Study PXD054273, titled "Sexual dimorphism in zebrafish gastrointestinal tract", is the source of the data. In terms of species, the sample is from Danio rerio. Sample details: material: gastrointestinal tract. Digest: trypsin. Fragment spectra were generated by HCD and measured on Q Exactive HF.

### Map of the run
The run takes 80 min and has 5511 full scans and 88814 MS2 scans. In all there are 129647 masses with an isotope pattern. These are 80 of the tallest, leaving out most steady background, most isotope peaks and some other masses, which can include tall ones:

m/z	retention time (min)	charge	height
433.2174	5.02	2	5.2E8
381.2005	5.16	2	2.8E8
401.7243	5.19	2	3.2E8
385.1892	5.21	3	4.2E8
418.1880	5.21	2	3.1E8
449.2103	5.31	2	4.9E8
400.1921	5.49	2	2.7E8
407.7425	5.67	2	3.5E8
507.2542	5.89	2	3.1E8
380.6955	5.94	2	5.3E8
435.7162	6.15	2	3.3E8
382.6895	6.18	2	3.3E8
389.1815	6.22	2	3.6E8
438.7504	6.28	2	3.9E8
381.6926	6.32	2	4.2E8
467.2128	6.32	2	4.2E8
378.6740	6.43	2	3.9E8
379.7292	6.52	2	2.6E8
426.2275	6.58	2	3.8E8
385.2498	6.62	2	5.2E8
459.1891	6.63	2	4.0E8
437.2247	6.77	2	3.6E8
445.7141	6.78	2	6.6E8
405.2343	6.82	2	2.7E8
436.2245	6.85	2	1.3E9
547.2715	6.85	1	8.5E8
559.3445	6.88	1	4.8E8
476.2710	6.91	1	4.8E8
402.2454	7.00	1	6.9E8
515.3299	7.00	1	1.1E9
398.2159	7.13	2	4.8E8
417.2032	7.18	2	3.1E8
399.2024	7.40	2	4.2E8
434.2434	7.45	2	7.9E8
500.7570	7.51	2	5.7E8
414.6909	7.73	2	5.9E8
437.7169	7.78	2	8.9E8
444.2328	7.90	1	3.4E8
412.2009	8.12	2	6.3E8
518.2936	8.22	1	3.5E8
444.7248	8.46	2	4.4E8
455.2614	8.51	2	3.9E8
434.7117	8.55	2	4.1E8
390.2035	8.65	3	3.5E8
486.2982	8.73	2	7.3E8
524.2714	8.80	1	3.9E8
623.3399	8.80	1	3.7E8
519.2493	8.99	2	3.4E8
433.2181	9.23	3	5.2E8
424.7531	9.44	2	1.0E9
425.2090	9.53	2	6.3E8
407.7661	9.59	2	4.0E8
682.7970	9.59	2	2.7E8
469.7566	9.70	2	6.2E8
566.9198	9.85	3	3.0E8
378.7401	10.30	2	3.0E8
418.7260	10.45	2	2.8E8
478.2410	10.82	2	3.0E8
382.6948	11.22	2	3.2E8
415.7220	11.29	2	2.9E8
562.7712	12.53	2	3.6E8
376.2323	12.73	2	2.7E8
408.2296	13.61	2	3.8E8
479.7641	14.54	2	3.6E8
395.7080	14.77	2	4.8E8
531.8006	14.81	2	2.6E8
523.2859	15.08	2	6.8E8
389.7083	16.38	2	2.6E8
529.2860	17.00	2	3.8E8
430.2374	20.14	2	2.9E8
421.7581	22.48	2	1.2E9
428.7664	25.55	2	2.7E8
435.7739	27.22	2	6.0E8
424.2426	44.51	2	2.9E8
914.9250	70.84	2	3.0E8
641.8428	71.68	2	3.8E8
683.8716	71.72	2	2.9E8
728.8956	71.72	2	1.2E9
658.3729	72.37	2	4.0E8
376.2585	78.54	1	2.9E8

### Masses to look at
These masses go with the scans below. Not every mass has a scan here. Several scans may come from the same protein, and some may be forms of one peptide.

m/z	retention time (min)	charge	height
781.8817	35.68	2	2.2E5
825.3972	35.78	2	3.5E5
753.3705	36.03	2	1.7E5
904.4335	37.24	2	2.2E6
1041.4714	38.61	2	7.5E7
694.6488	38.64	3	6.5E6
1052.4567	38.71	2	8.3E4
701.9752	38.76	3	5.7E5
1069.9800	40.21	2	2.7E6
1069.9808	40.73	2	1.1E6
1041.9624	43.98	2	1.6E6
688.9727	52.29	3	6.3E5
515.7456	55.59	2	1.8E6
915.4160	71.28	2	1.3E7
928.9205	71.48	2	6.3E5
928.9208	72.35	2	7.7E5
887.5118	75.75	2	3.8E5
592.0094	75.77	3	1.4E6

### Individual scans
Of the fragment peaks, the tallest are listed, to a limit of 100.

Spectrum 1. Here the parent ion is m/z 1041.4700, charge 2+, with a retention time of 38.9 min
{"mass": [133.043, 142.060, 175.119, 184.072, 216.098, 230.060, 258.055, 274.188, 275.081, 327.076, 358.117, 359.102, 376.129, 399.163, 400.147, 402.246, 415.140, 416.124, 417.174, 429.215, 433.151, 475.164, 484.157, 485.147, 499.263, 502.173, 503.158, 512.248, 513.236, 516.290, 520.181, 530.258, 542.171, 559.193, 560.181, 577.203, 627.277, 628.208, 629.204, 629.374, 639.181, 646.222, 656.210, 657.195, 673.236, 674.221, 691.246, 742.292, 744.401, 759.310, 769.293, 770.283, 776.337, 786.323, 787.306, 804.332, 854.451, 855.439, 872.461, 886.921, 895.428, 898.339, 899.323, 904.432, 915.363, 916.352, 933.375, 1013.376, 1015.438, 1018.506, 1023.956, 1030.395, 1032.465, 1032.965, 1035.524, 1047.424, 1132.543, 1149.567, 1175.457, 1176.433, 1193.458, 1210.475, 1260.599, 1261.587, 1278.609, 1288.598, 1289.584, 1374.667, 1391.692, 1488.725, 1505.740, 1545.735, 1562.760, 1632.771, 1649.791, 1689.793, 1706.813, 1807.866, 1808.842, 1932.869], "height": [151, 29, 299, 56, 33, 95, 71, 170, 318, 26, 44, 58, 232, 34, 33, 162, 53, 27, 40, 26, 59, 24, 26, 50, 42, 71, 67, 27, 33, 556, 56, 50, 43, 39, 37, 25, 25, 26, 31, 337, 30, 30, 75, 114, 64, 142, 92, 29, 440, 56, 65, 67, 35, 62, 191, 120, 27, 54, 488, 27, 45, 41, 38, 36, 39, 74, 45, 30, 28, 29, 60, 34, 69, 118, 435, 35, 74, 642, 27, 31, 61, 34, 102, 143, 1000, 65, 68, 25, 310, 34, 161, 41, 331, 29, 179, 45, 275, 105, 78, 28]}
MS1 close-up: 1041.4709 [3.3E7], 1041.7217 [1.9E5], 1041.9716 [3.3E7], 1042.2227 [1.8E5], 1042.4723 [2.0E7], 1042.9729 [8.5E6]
Labelled peaks: y1+ 175.119 | y2+ 274.188 | y3+ 402.246 | y4+ 516.290 | y5+ 629.374 | y6+ 744.401 | y7+ 872.461 | y8+ 1035.524 | y9+ 1149.567 | y10+ 1278.609 | y11+ 1391.692 | y12+ 1505.740 | y13+ 1562.760 | y14+ 1649.791 | y15+ 1706.813 | y16+ 1807.866 | y16++ 904.432 | b2+ 275.081 | b3+ 376.129 | b4+ 433.151 | b5+ 520.181 | b6+ 577.203 | b7+ 691.246 | b8+ 804.332 | b9+ 933.375 | b10+ 1047.424 | b11+ 1210.475 | y4-NH3+ 499.263 | y7-H2O+ 854.451 | y7-NH3+ 855.439 | y8-NH3+ 1018.506 | y9-NH3+ 1132.543 | y10-H2O+ 1260.599 | y10-NH3+ 1261.587 | y11-NH3+ 1374.667 | y13-NH3+ 1545.735 | y14-NH3+ 1632.771 | y15-NH3+ 1689.793 | y16-H2O++ 895.428 | b2-NH3+ 258.055 | b3-H2O+ 358.117 | b3-NH3+ 359.102 | b4-H2O+ 415.140 | b4-NH3+ 416.124 | b5-H2O+ 502.173 | b5-NH3+ 503.158 | b6-H2O+ 559.193 | b6-NH3+ 560.181 | b7-H2O+ 673.236 | b7-NH3+ 674.221 | b8-H2O+ 786.323 | b8-NH3+ 787.306 | b9-H2O+ 915.363 | b9-NH3+ 916.352 | b10-NH3+ 1030.395 | b11-NH3+ 1193.458 | a1+ 133.043 | a8+ 776.337 | parent-H2O++ 1032.465 | parent-NH3++ 1032.965 | NT internal 216.098
Putative peptide: C[Carbamidomethyl]NTGSGNIENYQDINQVR
Confidence: confident, 99%
From: Alpha-amylase (amy2a, Q6P5J0)

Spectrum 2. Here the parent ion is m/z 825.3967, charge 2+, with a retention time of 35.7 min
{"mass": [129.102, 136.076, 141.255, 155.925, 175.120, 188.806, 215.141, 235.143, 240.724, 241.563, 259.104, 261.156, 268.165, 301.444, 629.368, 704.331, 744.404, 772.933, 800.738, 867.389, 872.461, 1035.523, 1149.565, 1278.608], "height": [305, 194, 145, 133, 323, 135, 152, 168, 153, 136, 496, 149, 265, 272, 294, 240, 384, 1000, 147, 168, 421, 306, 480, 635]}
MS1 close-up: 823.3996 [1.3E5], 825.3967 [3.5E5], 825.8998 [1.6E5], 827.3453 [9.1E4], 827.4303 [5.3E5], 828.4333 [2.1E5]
Compared with scan 1, the neutral mass is about 432.15 Da lighter. Shared peaks include scan 1's y1+, y5+, y6+, y7+, y8+, y9+ and y10+. Shifted by that mass: that scan's b7+ to 259.104 (b3+ here).
Labelled peaks: y1+ 175.120 | y5+ 629.368 | y6+ 744.404 | y7+ 872.461 | y8+ 1035.523 | y9+ 1149.565 | y10+ 1278.608 | b3+ 259.104 | immonium Y 136.076
Putative peptide: SGNIENYQDINQVR
Confidence: confident, 99%
From: Alpha-amylase (amy2a, Q6P5J0)

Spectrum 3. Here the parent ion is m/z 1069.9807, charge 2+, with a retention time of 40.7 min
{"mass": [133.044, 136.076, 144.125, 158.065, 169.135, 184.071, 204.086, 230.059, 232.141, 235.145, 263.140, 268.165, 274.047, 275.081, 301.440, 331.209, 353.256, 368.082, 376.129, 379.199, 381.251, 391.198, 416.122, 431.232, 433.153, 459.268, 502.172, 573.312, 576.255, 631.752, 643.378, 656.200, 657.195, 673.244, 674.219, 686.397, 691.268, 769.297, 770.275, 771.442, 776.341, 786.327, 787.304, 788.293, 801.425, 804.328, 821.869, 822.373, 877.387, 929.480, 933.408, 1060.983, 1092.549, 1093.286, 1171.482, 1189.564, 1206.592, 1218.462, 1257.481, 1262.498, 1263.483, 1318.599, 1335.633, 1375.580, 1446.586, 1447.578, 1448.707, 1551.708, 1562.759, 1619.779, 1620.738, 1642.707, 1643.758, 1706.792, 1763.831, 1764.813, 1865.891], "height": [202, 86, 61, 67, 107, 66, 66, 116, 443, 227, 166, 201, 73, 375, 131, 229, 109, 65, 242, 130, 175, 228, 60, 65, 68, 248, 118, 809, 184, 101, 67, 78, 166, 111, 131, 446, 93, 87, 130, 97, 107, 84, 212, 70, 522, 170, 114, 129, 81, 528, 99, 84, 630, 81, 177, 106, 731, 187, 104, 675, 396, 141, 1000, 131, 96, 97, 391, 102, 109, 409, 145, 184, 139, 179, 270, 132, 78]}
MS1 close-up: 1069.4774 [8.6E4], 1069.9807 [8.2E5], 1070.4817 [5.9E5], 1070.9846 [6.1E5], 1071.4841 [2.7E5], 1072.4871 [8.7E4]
Labelled peaks: -
Putative peptide: unidentified

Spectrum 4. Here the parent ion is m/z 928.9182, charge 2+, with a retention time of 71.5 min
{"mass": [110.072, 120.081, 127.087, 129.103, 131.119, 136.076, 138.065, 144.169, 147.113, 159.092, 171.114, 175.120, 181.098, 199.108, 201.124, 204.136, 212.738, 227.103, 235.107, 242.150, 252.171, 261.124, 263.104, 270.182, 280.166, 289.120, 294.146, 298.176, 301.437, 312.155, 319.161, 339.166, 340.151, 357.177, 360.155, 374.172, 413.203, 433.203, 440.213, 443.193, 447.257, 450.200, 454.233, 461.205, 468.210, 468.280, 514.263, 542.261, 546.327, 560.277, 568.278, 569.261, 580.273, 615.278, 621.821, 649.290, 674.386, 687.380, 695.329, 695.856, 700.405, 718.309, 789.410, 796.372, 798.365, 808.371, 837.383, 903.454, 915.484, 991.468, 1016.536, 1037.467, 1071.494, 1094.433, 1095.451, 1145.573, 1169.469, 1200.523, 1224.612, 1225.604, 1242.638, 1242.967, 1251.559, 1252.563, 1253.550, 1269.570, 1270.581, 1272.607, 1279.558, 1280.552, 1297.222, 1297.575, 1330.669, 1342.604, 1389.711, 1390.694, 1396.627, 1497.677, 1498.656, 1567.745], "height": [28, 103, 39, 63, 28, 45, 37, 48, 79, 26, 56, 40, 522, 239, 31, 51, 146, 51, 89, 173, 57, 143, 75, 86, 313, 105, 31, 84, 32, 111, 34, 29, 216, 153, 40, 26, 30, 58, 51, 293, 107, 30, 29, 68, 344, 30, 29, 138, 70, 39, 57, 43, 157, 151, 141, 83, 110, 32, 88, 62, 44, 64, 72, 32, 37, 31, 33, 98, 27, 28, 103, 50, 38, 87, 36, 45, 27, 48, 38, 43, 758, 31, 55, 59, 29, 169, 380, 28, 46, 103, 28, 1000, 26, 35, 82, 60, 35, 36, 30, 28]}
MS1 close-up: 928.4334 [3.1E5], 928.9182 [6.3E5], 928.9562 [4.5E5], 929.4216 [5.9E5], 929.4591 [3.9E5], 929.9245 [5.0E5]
Labelled peaks: y1+ 147.113 | y2+ 204.136 | y3+ 319.161 | y4+ 433.203 | y5+ 580.273 | y7+ 808.371 | y9+ 1037.467 | y10+ 1200.523 | y11+ 1297.575 | y11++ 649.290 | y12+ 1396.627 | y13+ 1497.677 | b2+ 263.104 | b3+ 360.155 | b4+ 461.205 | b5+ 560.277 | y1-H2O+ 129.103 | y11-H2O+ 1279.558 | y11-NH3+ 1280.552 | b4-H2O+ 443.193 | b5-H2O+ 542.261 | a2+ 235.107 | PTV-H2O internal 280.166 | PTV internal 298.176 | PYS[Formyl]NLD internal 718.309 | immonium F 120.081 | immonium Y 136.076
Putative peptide: DFPTVPYS[Formyl]NLDFNDGK
Confidence: fairly confident, 85%
Not ruled out: other [doubtful, 15%]
From: Alpha-amylase (amy2a, Q6P5J0)

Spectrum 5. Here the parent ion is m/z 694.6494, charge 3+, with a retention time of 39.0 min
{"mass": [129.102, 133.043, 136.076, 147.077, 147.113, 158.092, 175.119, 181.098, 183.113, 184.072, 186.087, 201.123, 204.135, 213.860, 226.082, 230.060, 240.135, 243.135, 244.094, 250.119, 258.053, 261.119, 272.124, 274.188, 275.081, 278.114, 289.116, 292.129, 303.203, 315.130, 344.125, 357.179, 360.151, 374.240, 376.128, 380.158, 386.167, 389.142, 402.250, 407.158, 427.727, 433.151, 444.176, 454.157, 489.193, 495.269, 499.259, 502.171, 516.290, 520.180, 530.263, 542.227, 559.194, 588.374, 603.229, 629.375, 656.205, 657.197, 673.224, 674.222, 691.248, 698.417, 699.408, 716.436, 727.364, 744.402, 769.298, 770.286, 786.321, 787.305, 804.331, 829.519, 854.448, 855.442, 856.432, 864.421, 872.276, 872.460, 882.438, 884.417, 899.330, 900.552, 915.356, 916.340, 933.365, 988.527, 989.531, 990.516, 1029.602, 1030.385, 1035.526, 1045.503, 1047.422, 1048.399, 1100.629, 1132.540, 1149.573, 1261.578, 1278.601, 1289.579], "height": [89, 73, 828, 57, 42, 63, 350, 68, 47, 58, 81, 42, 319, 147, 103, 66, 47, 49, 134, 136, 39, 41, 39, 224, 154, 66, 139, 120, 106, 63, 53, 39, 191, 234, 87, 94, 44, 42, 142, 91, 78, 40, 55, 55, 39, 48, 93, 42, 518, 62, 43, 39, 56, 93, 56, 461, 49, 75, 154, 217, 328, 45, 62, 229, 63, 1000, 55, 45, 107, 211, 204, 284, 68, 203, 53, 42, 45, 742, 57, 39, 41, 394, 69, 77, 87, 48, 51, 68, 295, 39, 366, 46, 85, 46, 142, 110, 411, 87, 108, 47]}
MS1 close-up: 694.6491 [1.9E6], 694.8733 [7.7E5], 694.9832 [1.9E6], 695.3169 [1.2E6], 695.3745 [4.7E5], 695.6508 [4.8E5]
Same neutral mass as scan 1, at another charge and at about the same time. The peaks in common include that scan's y3+, y4+, y5+, y6+, y7+, y8+, y9+ and y10+.
Labelled peaks: y1+ 175.119 | y2+ 274.188 | y3+ 402.250 | y4+ 516.290 | y5+ 629.375 | y6+ 744.402 | y7+ 872.460 | y8+ 1035.526 | y9+ 1149.573 | y10+ 1278.601 | b2+ 275.081 | b3+ 376.128 | b4+ 433.151 | b5+ 520.180 | b7+ 691.248 | b8+ 804.331 | b9+ 933.365 | b10+ 1047.422 | y1-NH3+ 158.092 | y4-NH3+ 499.259 | y7-H2O+ 854.448 | y7-NH3+ 855.442 | y7-H2O++ 427.727 | y9-NH3+ 1132.540 | y10-NH3+ 1261.578 | b2-NH3+ 258.053 | b5-H2O+ 502.171 | b6-H2O+ 559.194 | b7-NH3+ 674.222 | b8-H2O+ 786.321 | b8-NH3+ 787.305 | b9-H2O+ 915.356 | b9-NH3+ 916.340 | b10-NH3+ 1030.385 | a1+ 133.043 | EN-H2O internal 226.082 | IE internal 243.135 | EN internal 244.094 | NY-CO internal 250.119 | NY internal 278.114 | YQ internal 292.129 | NIE internal 357.179 | ENY internal 407.158 | immonium Y 136.076
Putative peptide: C[Carbamidomethyl]NTGSGNIENYQDINQVR
Confidence: confident, 99%
From: Alpha-amylase (amy2a, Q6P5J0)
Probably mixed in: SSNAEAIQTIAVGK (2+, m/z 694.87): y1+ 147.113 | y2+ 204.135 | b3+ 289.116 | y3+ 303.203 | b4+ 360.151 | y4+ 374.240 | b5+ 489.193 | y6+ 588.374 | y7+ 716.436 | y8+ 829.519 | y9+ 900.552 | y10+ 1029.602 | y11+ 1100.629

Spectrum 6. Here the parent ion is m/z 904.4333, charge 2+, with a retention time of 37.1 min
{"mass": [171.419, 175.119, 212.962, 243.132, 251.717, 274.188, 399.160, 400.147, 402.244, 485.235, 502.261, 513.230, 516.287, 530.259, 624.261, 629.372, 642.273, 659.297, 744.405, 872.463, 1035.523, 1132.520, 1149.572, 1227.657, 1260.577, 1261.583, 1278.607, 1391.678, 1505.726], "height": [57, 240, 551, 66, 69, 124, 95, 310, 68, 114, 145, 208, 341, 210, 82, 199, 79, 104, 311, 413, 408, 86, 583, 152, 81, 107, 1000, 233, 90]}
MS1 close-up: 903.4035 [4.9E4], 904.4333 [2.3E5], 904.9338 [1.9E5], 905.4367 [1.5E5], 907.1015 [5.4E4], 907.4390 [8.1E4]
Compared with scan 2, the neutral mass is about 158.07 Da heavier. Shared peaks include scan 2's y1+, y5+, y6+, y7+, y8+, y9+ and y10+.
Labelled peaks: y1+ 175.119 | y2+ 274.188 | y3+ 402.244 | y4+ 516.287 | y5+ 629.372 | y6+ 744.405 | y7+ 872.463 | y8+ 1035.523 | y9+ 1149.572 | y10+ 1278.607 | y11+ 1391.678 | y12+ 1505.726 | b6+ 530.259 | b7+ 659.297 | y9-NH3+ 1132.520 | y10-H2O+ 1260.577 | y10-NH3+ 1261.583 | b5-H2O+ 399.160 | b5-NH3+ 400.147 | b6-NH3+ 513.230 | b7-NH3+ 642.273 | a6+ 502.261 | IE internal 243.132
Putative peptide: TGSGNIENYQDINQVR
Confidence: confident, 99%
From: Alpha-amylase (amy2a, Q6P5J0)

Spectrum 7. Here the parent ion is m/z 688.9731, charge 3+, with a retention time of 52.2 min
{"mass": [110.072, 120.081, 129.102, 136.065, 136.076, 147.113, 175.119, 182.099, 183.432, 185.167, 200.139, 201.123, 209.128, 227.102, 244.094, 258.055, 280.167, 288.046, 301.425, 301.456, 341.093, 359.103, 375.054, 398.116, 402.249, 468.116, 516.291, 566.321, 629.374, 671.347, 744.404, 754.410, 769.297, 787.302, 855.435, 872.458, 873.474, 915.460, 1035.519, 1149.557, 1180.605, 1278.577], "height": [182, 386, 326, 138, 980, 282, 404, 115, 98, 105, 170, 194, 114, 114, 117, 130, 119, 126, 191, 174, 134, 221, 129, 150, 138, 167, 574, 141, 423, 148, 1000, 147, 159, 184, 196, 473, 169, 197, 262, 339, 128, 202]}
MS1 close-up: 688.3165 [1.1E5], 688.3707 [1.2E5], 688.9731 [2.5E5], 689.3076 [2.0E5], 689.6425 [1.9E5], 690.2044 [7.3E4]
Compared with scan 1, this peptide measures about 17.03 Da lighter. The peaks in common include that scan's y1+, y3+, y4+, y5+, y6+, y7+, y8+ and y9+. Shifted by that mass: scan 1's b2+ to 258.055, b3+ to 359.103, b8+ to 787.302.
Labelled peaks: y1+ 175.119 | y3+ 402.249 | y4+ 516.291 | y5+ 629.374 | y6+ 744.404 | y7+ 872.458 | y8+ 1035.519 | y9+ 1149.557 | b2+ 258.055 | b3+ 359.103 | b8+ 787.302 | y7-NH3+ 855.435 | b3-H2O+ 341.093 | b4-H2O+ 398.116 | b8-H2O+ 769.297 | EN internal 244.094 | immonium Y 136.076
Putative peptide: C[Carbamidomethyl]N[Ammonia-loss]TGSGNIENYQDINQVR
Confidence: leaning, 75%
Not ruled out: other [doubtful, 25%]
From: Alpha-amylase (amy2a, Q6P5J0), if the peptide is right

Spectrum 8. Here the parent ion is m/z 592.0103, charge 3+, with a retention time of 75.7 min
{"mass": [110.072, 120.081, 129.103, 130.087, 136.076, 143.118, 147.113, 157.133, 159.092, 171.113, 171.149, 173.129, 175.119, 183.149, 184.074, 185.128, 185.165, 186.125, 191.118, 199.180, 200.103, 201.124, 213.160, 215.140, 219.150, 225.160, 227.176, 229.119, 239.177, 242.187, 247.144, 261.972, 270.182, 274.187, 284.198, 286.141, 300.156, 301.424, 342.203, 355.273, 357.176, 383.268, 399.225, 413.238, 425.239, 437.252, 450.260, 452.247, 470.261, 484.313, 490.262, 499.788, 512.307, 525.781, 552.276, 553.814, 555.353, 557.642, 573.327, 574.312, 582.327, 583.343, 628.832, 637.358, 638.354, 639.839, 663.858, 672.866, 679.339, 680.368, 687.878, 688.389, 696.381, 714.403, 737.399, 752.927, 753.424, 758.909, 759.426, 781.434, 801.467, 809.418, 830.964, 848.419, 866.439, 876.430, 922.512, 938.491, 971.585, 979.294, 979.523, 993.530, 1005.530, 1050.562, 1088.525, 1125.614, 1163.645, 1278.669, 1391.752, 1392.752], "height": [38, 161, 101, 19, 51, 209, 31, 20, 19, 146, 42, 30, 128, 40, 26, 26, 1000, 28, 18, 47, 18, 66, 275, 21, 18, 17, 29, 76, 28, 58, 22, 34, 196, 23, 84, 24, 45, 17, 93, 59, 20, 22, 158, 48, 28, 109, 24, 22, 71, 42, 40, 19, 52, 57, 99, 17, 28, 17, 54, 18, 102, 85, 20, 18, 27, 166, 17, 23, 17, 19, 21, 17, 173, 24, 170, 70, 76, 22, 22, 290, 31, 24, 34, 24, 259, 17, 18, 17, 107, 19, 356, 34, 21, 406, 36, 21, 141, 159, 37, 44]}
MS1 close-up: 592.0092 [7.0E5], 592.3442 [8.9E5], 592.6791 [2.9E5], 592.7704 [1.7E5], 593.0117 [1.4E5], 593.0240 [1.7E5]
Labelled peaks: y1+ 175.119 | y2+ 274.187 | y3+ 437.252 | y4+ 552.276 | y5+ 737.399 | y6+ 866.439 | y7+ 979.523 | y7++ 490.262 | y8+ 1050.562 | y8++ 525.781 | y9+ 1163.645 | y9++ 582.327 | y10+ 1278.669 | y10++ 639.839 | y11+ 1391.752 | y11++ 696.381 | y12++ 752.927 | y13++ 781.434 | y14++ 830.964 | b2+ 213.160 | b3+ 270.182 | b4+ 383.268 | y6-H2O+ 848.419 | y9-H2O++ 573.327 | a2+ 185.165 | a3+ 242.187 | a4+ 355.273 | GL-CO internal 143.118 | LA-CO internal 157.133 | GL internal 171.113 | LA internal 185.128 | LL-CO internal 199.180 | LD-CO internal 201.124 | LL internal 227.176 | LD internal 229.119 | GLL internal 284.198 | DLA internal 300.156 | LLD internal 342.203 | GLLD internal 399.225 | LDLA internal 413.238 | immonium Y 136.076 | y12++ isotope 753.424 | y11+ isotope 1392.752
Putative peptide: LVGLLDLALEK[Carbamidomethyl]DYVR
Confidence: leaning, 65%
Not ruled out: LVGLLDLALE[Carbamidomethyl]KDYVR [doubtful, 5%]; other [doubtful, 30%]
From: Alpha-amylase (amy2a, Q6P5J0), if the peptide is right

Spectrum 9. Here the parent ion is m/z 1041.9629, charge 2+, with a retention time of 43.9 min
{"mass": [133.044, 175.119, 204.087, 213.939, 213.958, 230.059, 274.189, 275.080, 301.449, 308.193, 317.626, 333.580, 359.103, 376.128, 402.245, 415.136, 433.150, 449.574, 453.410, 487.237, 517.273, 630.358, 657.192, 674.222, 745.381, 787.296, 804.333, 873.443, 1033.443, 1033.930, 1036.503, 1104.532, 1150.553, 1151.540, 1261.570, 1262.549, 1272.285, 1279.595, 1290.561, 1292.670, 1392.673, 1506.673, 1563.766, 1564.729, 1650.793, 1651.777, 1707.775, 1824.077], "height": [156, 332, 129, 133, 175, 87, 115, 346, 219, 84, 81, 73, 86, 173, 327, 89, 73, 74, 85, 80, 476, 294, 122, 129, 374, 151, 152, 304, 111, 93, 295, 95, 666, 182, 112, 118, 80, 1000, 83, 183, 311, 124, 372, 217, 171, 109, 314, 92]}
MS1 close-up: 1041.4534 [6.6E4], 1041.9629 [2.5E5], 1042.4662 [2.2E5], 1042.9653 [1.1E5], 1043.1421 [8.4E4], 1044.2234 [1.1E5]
Relative to scan 5, this peptide measures about 0.98 Da heavier. Recurring here: scan 5's b2+, b3+, b4+, b8+, y1+, y2+ and y3+. Moved by the same mass: that scan's y4+ to 517.273, y5+ to 630.358, y6+ to 745.381, y7+ to 873.443, y8+ to 1036.503.
Labelled peaks: y1+ 175.119 | y2+ 274.189 | y3+ 402.245 | y4+ 517.273 | y5+ 630.358 | y6+ 745.381 | y7+ 873.443 | y8+ 1036.503 | y9+ 1150.553 | y10+ 1279.595 | y11+ 1392.673 | y13+ 1563.766 | y14+ 1650.793 | y15+ 1707.775 | b2+ 275.080 | b3+ 376.128 | b4+ 433.150 | b8+ 804.333 | y10-H2O+ 1261.570 | y10-NH3+ 1262.549 | b3-NH3+ 359.103 | b4-H2O+ 415.136 | b7-NH3+ 674.222 | b8-NH3+ 787.296 | a1+ 133.044 | parent-NH3++ 1033.443
Putative peptide: C[Carbamidomethyl]NTGSGNIENYQDIN[Deamidated]QVR
Confidence: confident, 98%
From: Alpha-amylase (amy2a, Q6P5J0)

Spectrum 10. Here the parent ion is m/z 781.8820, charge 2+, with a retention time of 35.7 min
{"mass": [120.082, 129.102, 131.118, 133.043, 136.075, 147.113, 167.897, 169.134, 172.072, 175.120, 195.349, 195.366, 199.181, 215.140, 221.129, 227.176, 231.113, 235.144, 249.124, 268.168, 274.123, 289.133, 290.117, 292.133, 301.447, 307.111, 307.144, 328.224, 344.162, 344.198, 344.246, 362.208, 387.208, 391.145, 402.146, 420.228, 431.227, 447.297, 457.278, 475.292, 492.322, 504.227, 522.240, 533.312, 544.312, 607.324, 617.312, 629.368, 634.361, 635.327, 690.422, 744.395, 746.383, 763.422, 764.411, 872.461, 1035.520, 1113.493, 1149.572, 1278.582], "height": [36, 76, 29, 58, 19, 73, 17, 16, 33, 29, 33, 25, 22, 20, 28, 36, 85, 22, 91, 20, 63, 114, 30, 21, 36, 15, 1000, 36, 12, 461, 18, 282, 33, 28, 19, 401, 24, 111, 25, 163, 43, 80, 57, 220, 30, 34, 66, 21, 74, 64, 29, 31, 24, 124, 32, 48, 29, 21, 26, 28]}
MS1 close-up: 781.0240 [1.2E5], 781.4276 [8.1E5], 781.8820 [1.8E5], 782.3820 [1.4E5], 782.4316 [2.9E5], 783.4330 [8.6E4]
Against scan 2, this peptide measures about 87.03 Da lighter. Shared peaks include that scan's y1+, y5+, y6+, y7+, y8+, y9+ and y10+. Moved by the same mass: that scan's b3+ to 172.072 (b2+ here).
Labelled peaks: y1+ 175.120 | y5+ 629.368 | y6+ 744.395 | y7+ 872.461 | y8+ 1035.520 | y9+ 1149.572 | y10+ 1278.582 | b2+ 172.072 | immonium Y 136.075
Putative peptide: GNIENYQDINQVR
Confidence: fairly confident, 85%
Not ruled out: other [doubtful, 15%]
From: Alpha-amylase (amy2a, Q6P5J0)

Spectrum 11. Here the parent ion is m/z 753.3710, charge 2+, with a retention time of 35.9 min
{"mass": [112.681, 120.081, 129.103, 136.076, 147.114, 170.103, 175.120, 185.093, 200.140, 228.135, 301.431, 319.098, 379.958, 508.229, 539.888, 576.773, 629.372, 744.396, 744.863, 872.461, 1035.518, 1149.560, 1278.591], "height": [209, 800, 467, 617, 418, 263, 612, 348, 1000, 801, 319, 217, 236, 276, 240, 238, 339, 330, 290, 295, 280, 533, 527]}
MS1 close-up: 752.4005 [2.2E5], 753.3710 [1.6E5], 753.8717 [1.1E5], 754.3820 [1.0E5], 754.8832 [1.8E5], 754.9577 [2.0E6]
Against scan 10, the neutral mass is about 57.02 Da lighter. Shared peaks include that scan's y1+, y5+, y6+, y7+, y8+, y9+ and y10+.
Labelled peaks: y1+ 175.120 | y5+ 629.372 | y6+ 744.396 | y7+ 872.461 | y8+ 1035.518 | y9+ 1149.560 | y10+ 1278.591 | b2+ 228.135 | a2+ 200.140 | parent-NH3++ 744.863 | immonium Y 136.076
Putative peptide: NIENYQDINQVR
Confidence: confident, 99%
From: Alpha-amylase (amy2a, Q6P5J0)

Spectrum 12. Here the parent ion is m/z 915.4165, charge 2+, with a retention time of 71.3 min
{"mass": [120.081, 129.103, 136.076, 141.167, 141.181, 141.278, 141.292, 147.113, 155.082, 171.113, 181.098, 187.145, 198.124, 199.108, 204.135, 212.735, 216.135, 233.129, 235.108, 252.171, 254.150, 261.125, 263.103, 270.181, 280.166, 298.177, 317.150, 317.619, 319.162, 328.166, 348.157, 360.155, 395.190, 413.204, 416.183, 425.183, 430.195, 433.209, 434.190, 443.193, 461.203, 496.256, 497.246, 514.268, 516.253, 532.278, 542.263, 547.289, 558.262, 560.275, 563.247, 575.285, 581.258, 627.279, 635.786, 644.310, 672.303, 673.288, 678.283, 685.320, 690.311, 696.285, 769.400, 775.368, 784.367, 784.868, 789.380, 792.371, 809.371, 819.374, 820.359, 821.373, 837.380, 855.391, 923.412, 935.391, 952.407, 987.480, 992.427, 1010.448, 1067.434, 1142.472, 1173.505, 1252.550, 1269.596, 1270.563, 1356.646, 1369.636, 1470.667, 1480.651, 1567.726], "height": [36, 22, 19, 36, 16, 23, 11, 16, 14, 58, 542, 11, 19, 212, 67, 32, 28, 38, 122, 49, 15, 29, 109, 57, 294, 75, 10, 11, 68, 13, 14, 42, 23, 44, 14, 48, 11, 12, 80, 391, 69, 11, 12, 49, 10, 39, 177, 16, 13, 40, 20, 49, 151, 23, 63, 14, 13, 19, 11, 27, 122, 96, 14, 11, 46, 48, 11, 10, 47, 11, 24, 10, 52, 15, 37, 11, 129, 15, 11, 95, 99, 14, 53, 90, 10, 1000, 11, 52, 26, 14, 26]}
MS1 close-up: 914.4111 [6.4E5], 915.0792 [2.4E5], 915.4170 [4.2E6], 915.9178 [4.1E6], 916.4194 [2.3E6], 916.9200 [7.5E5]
Compared with scan 4, this peptide measures about 27.00 Da lighter. The peaks in common include that scan's b2+, b3+, b4+, b5+, y1+, y2+ and y3+. Moved by the same mass, divided by the ion's charge: that scan's y9+ to 1010.448, y10+ to 1173.505, y11+ to 1270.563, y11++ to 635.786, y12+ to 1369.636.
Labelled peaks: y1+ 147.113 | y2+ 204.135 | y3+ 319.162 | y4+ 434.190 | y5+ 581.258 | y6+ 696.285 | y7+ 809.371 | y8+ 923.412 | y9+ 1010.448 | y10+ 1173.505 | y11+ 1270.563 | y11++ 635.786 | y12+ 1369.636 | y12++ 685.320 | y13+ 1470.667 | y14+ 1567.726 | y14++ 784.367 | b2+ 263.103 | b3+ 360.155 | b4+ 461.203 | b5+ 560.275 | y1-H2O+ 129.103 | y4-H2O+ 416.183 | y5-H2O+ 563.247 | y6-H2O+ 678.283 | y9-H2O+ 992.427 | y11-H2O+ 1252.550 | y11-NH3++ 627.279 | y14-H2O++ 775.368 | b4-H2O+ 443.193 | b5-H2O+ 542.263 | a2+ 235.108 | a4+ 433.209 | a5+ 532.278 | PT-CO internal 171.113 | PT-H2O internal 181.098 | PT internal 199.108 | PY-CO internal 233.129 | PY internal 261.125 | PTV-H2O internal 280.166 | PTV internal 298.177 | PYS internal 348.157 | SNLD internal 430.195 | PYSNL internal 575.285 | PYSNLD internal 690.311 | immonium F 120.081 | immonium Y 136.076 | y14++ isotope 784.868
Putative peptide: DFPTVPYSNLDFN[Deamidated]DGK
Confidence: confident, 98%
From: Alpha-amylase (amy2a, Q6P5J0)

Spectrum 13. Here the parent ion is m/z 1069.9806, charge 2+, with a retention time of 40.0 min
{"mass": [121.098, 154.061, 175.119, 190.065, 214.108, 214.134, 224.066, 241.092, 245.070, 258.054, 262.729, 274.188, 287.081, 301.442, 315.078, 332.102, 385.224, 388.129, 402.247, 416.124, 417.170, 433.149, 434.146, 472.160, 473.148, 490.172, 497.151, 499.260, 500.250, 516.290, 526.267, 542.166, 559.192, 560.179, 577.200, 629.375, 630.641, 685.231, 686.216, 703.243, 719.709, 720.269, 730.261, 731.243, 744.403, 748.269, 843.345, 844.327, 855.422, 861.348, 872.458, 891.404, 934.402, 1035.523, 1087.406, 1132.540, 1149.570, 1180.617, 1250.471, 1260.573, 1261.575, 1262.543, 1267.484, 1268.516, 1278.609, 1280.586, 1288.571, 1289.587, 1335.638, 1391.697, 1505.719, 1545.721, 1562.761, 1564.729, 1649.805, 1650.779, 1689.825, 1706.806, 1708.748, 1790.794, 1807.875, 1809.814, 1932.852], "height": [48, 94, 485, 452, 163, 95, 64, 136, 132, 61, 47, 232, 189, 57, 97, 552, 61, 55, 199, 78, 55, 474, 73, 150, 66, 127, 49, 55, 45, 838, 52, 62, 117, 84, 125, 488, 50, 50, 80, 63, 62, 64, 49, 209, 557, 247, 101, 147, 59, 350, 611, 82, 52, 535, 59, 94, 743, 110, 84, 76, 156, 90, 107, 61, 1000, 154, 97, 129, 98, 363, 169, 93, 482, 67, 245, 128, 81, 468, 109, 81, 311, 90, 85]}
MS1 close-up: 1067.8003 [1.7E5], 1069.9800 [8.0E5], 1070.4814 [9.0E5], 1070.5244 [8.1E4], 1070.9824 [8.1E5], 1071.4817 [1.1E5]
Labelled peaks: y1+ 175.119 | y2+ 274.188 | y3+ 402.247 | y4+ 516.290 | y5+ 629.375 | y6+ 744.403 | y7+ 872.458 | y8+ 1035.523 | y9+ 1149.570 | y10+ 1278.609 | y11+ 1391.697 | y12+ 1505.719 | y13+ 1562.761 | y14+ 1649.805 | y15+ 1706.806 | y16+ 1807.875 | b2+ 332.102 | b3+ 433.149 | b4+ 490.172 | b5+ 577.200 | b7+ 748.269 | b8+ 861.348 | b11+ 1267.484 | y3-NH3+ 385.224 | y4-NH3+ 499.260 | y7-NH3+ 855.422 | y9-NH3+ 1132.540 | y10-NH3+ 1261.575 | y13-NH3+ 1545.721 | b2-NH3+ 315.078 | b3-NH3+ 416.124 | b4-H2O+ 472.160 | b4-NH3+ 473.148 | b5-H2O+ 559.192 | b5-NH3+ 560.179 | b7-H2O+ 730.261 | b7-NH3+ 731.243 | b8-H2O+ 843.345 | b8-NH3+ 844.327 | b10-NH3+ 1087.406 | b11-NH3+ 1250.471 | a1+ 190.065 | a7+ 720.269
Putative peptide: [Carbamidomethyl]-C[Carbamidomethyl]NTGSGNIENYQDINQVR
Confidence: doubtful, 25%
Not ruled out: other [leaning, 75%]
From: Alpha-amylase (amy2a, Q6P5J0), if the peptide is right

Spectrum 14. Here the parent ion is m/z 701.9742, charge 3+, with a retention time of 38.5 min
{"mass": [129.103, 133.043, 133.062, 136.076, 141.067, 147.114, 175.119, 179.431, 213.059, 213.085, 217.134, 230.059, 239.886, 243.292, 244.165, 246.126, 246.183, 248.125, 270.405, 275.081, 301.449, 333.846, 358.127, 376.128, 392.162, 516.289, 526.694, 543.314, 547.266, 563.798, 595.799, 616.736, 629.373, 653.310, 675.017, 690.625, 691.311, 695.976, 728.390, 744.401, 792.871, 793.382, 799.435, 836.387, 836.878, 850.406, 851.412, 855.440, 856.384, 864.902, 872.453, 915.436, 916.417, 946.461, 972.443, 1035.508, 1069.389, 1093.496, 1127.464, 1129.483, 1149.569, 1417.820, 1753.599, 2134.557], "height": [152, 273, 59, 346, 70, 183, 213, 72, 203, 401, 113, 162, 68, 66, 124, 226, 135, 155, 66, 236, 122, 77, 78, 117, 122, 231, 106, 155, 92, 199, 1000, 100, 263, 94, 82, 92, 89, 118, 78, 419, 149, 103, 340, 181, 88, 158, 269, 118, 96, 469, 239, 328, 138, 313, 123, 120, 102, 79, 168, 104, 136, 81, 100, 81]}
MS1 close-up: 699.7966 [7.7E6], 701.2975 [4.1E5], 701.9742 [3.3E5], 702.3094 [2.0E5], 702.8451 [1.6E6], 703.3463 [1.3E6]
Compared with scan 5, the neutral mass is about 21.97 Da heavier. Recurring here: that scan's b3+, y1+, y4+, y5+, y6+, y7+, y8+ and y9+. Moved by the same mass: that scan's b10+ to 1069.389.
Labelled peaks: y1+ 175.119 | y4+ 516.289 | y5+ 629.373 | y6+ 744.401 | y7+ 872.453 | y8+ 1035.508 | y9+ 1149.569 | y13++ 792.871 | y14++ 836.387 | y15++ 864.902 | y17++ 972.443 | b2+ 275.081 | b3+ 376.128 | b10+ 1069.389 | y7-NH3+ 855.440 | y15-NH3++ 856.384 | a1+ 133.043 | parent-H2O+++ 695.976 | immonium Y 136.076
Putative peptide: C[Carbamidomethyl]NTGSGNIENYQDINQVR with a sodium ion in place of a proton (+21.982 Da); the site is not settled
Confidence: fairly confident, 90%
From: Alpha-amylase (amy2a, Q6P5J0)

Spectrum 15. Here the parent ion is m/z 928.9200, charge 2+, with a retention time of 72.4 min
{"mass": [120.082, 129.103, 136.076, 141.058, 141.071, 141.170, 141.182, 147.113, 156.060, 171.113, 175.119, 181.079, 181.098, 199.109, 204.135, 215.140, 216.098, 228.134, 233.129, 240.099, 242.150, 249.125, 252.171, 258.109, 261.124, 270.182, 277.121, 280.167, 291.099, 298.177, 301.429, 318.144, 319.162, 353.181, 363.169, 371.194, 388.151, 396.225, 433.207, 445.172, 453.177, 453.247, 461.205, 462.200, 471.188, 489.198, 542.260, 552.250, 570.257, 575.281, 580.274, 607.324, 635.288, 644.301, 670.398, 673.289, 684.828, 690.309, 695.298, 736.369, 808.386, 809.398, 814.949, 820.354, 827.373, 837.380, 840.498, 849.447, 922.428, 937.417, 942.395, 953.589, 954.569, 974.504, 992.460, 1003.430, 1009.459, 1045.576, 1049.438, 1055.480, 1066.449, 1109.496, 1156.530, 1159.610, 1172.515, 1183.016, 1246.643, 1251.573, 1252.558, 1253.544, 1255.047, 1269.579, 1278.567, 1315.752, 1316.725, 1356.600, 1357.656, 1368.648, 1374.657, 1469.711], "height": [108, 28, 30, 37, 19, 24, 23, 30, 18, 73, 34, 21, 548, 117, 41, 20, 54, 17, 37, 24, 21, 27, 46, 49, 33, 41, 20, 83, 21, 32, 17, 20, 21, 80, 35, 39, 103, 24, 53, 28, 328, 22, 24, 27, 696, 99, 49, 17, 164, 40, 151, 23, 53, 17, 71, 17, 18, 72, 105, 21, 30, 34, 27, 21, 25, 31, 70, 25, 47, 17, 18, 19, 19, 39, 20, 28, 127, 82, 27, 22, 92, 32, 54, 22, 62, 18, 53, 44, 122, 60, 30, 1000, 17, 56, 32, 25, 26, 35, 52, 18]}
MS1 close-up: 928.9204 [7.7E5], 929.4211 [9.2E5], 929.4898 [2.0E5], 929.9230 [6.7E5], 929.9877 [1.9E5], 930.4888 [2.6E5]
Same precursor as scan 4. A modification may sit on another residue here, which would move the fragments between the two sites. Shared peaks include scan 4's y1+, y2+, y3+, y4+, y5+ and y7+.
Labelled peaks: y1+ 147.113 | y2+ 204.135 | y3+ 319.162 | y4+ 433.207 | y5+ 580.274 | y6+ 695.298 | y7+ 808.386 | y8+ 922.428 | y9+ 1009.459 | y10+ 1172.515 | y11+ 1269.579 | y11++ 635.288 | y12+ 1368.648 | y12++ 684.828 | y13+ 1469.711 | b2+ 291.099 | b3+ 388.151 | b4+ 489.198 | y1-H2O+ 129.103 | y11-H2O+ 1251.573 | y11-NH3+ 1252.558 | b4-H2O+ 471.188 | b5-H2O+ 570.257 | a4+ 461.205 | PT-CO internal 171.113 | PT-H2O internal 181.098 | PT internal 199.109 | NL internal 228.134 | PY-CO internal 233.129 | PY internal 261.124 | PTV-H2O internal 280.167 | PTV internal 298.177 | PYSN internal 462.200 | PYSNL internal 575.281 | PYSNLD internal 690.309 | immonium F 120.082 | immonium Y 136.076
Putative peptide: [Formyl]-DFPTVPYSNLDFNDGK
Confidence: fairly confident, 90%
From: Alpha-amylase (amy2a, Q6P5J0)

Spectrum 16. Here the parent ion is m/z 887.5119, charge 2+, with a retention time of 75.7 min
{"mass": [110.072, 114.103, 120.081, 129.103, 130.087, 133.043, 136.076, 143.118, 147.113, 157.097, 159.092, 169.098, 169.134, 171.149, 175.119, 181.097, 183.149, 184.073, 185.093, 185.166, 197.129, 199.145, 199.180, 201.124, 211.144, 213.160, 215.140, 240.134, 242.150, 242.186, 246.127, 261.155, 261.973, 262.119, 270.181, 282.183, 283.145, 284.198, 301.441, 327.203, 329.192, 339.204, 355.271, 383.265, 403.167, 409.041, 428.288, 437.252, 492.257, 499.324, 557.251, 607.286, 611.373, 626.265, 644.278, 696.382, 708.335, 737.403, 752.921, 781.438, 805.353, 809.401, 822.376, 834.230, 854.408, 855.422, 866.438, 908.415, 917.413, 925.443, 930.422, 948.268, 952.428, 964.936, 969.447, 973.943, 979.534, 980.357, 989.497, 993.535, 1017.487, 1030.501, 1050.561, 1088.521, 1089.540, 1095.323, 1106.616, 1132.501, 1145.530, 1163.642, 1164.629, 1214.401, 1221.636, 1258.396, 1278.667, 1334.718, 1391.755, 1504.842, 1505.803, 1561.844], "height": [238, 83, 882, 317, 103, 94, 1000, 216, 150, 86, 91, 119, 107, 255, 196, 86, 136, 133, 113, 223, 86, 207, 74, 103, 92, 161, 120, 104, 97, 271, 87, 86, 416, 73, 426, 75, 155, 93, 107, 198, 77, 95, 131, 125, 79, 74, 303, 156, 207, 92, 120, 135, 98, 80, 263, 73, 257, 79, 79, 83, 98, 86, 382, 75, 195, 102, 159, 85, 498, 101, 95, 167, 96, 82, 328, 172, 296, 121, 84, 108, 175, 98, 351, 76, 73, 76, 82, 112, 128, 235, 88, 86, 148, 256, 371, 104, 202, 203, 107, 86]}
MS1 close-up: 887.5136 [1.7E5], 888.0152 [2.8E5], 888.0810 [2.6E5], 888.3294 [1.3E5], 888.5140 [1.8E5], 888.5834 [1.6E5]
Labelled peaks: y1+ 175.119 | y3+ 437.252 | y5+ 737.403 | y6+ 866.438 | y8+ 1050.561 | y9+ 1163.642 | y10+ 1278.667 | y11+ 1391.755 | y11++ 696.382 | y12+ 1504.842 | y12++ 752.921 | y13++ 781.438 | b2+ 213.160 | b3+ 270.181 | b4+ 383.265 | b6+ 611.373 | a2+ 185.166 | a3+ 242.186 | a4+ 355.271 | GLL internal 284.198 | immonium Y 136.076
Putative peptide: LVGLLDLALEKD[Carbamidomethyl]YVR
Confidence: doubtful, 35%
Not ruled out: LVGLLDLALEK[Carbamidomethyl]DYVR [doubtful, 35%]; other [doubtful, 30%]
From: Alpha-amylase (amy2a, Q6P5J0), if the peptide is right

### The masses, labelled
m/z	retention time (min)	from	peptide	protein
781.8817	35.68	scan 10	GNIENYQDINQVR	amy2a
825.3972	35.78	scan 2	SGNIENYQDINQVR	amy2a
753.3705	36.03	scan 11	NIENYQDINQVR	amy2a
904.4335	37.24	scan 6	TGSGNIENYQDINQVR	amy2a
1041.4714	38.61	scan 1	C[Carbamidomethyl]NTGSGNIENYQDINQVR	amy2a
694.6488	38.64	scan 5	C[Carbamidomethyl]NTGSGNIENYQDINQVR	amy2a
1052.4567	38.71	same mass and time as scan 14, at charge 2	C[Carbamidomethyl]NTGSGNIENYQDINQVR with a sodium ion in place of a proton (+21.982 Da) (unlocalised)	amy2a
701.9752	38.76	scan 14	C[Carbamidomethyl]NTGSGNIENYQDINQVR with a sodium ion in place of a proton (+21.982 Da); the site is not settled	amy2a
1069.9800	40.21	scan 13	[Carbamidomethyl]-C[Carbamidomethyl]NTGSGNIENYQDINQVR (only a guess)	amy2a, if the peptide is right
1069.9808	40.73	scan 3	unassigned	-
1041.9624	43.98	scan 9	C[Carbamidomethyl]NTGSGNIENYQDIN[Deamidated]QVR	amy2a
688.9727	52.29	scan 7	C[Carbamidomethyl]N[Ammonia-loss]TGSGNIENYQDINQVR (uncertain)	amy2a, if the peptide is right
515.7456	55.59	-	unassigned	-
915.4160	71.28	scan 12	DFPTVPYSNLDFN[Deamidated]DGK	amy2a
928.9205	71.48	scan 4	DFPTVPYS[Formyl]NLDFNDGK	amy2a
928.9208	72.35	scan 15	[Formyl]-DFPTVPYSNLDFNDGK	amy2a
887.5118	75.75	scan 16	LVGLLDLALEKD[Carbamidomethyl]YVR (only a guess)	amy2a, if the peptide is right
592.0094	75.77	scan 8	LVGLLDLALEK[Carbamidomethyl]DYVR (uncertain)	amy2a, if the peptide is right

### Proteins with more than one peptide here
- Scans 1, 2, 4, 5, 6, 9, 10, 11, 12, 14 and 15: 6 peptides of Alpha-amylase (amy2a, Q6P5J0). These scans cover residues 140-173 of its 512 residues. Scans 7, 8, 13 and 16 may belong here too.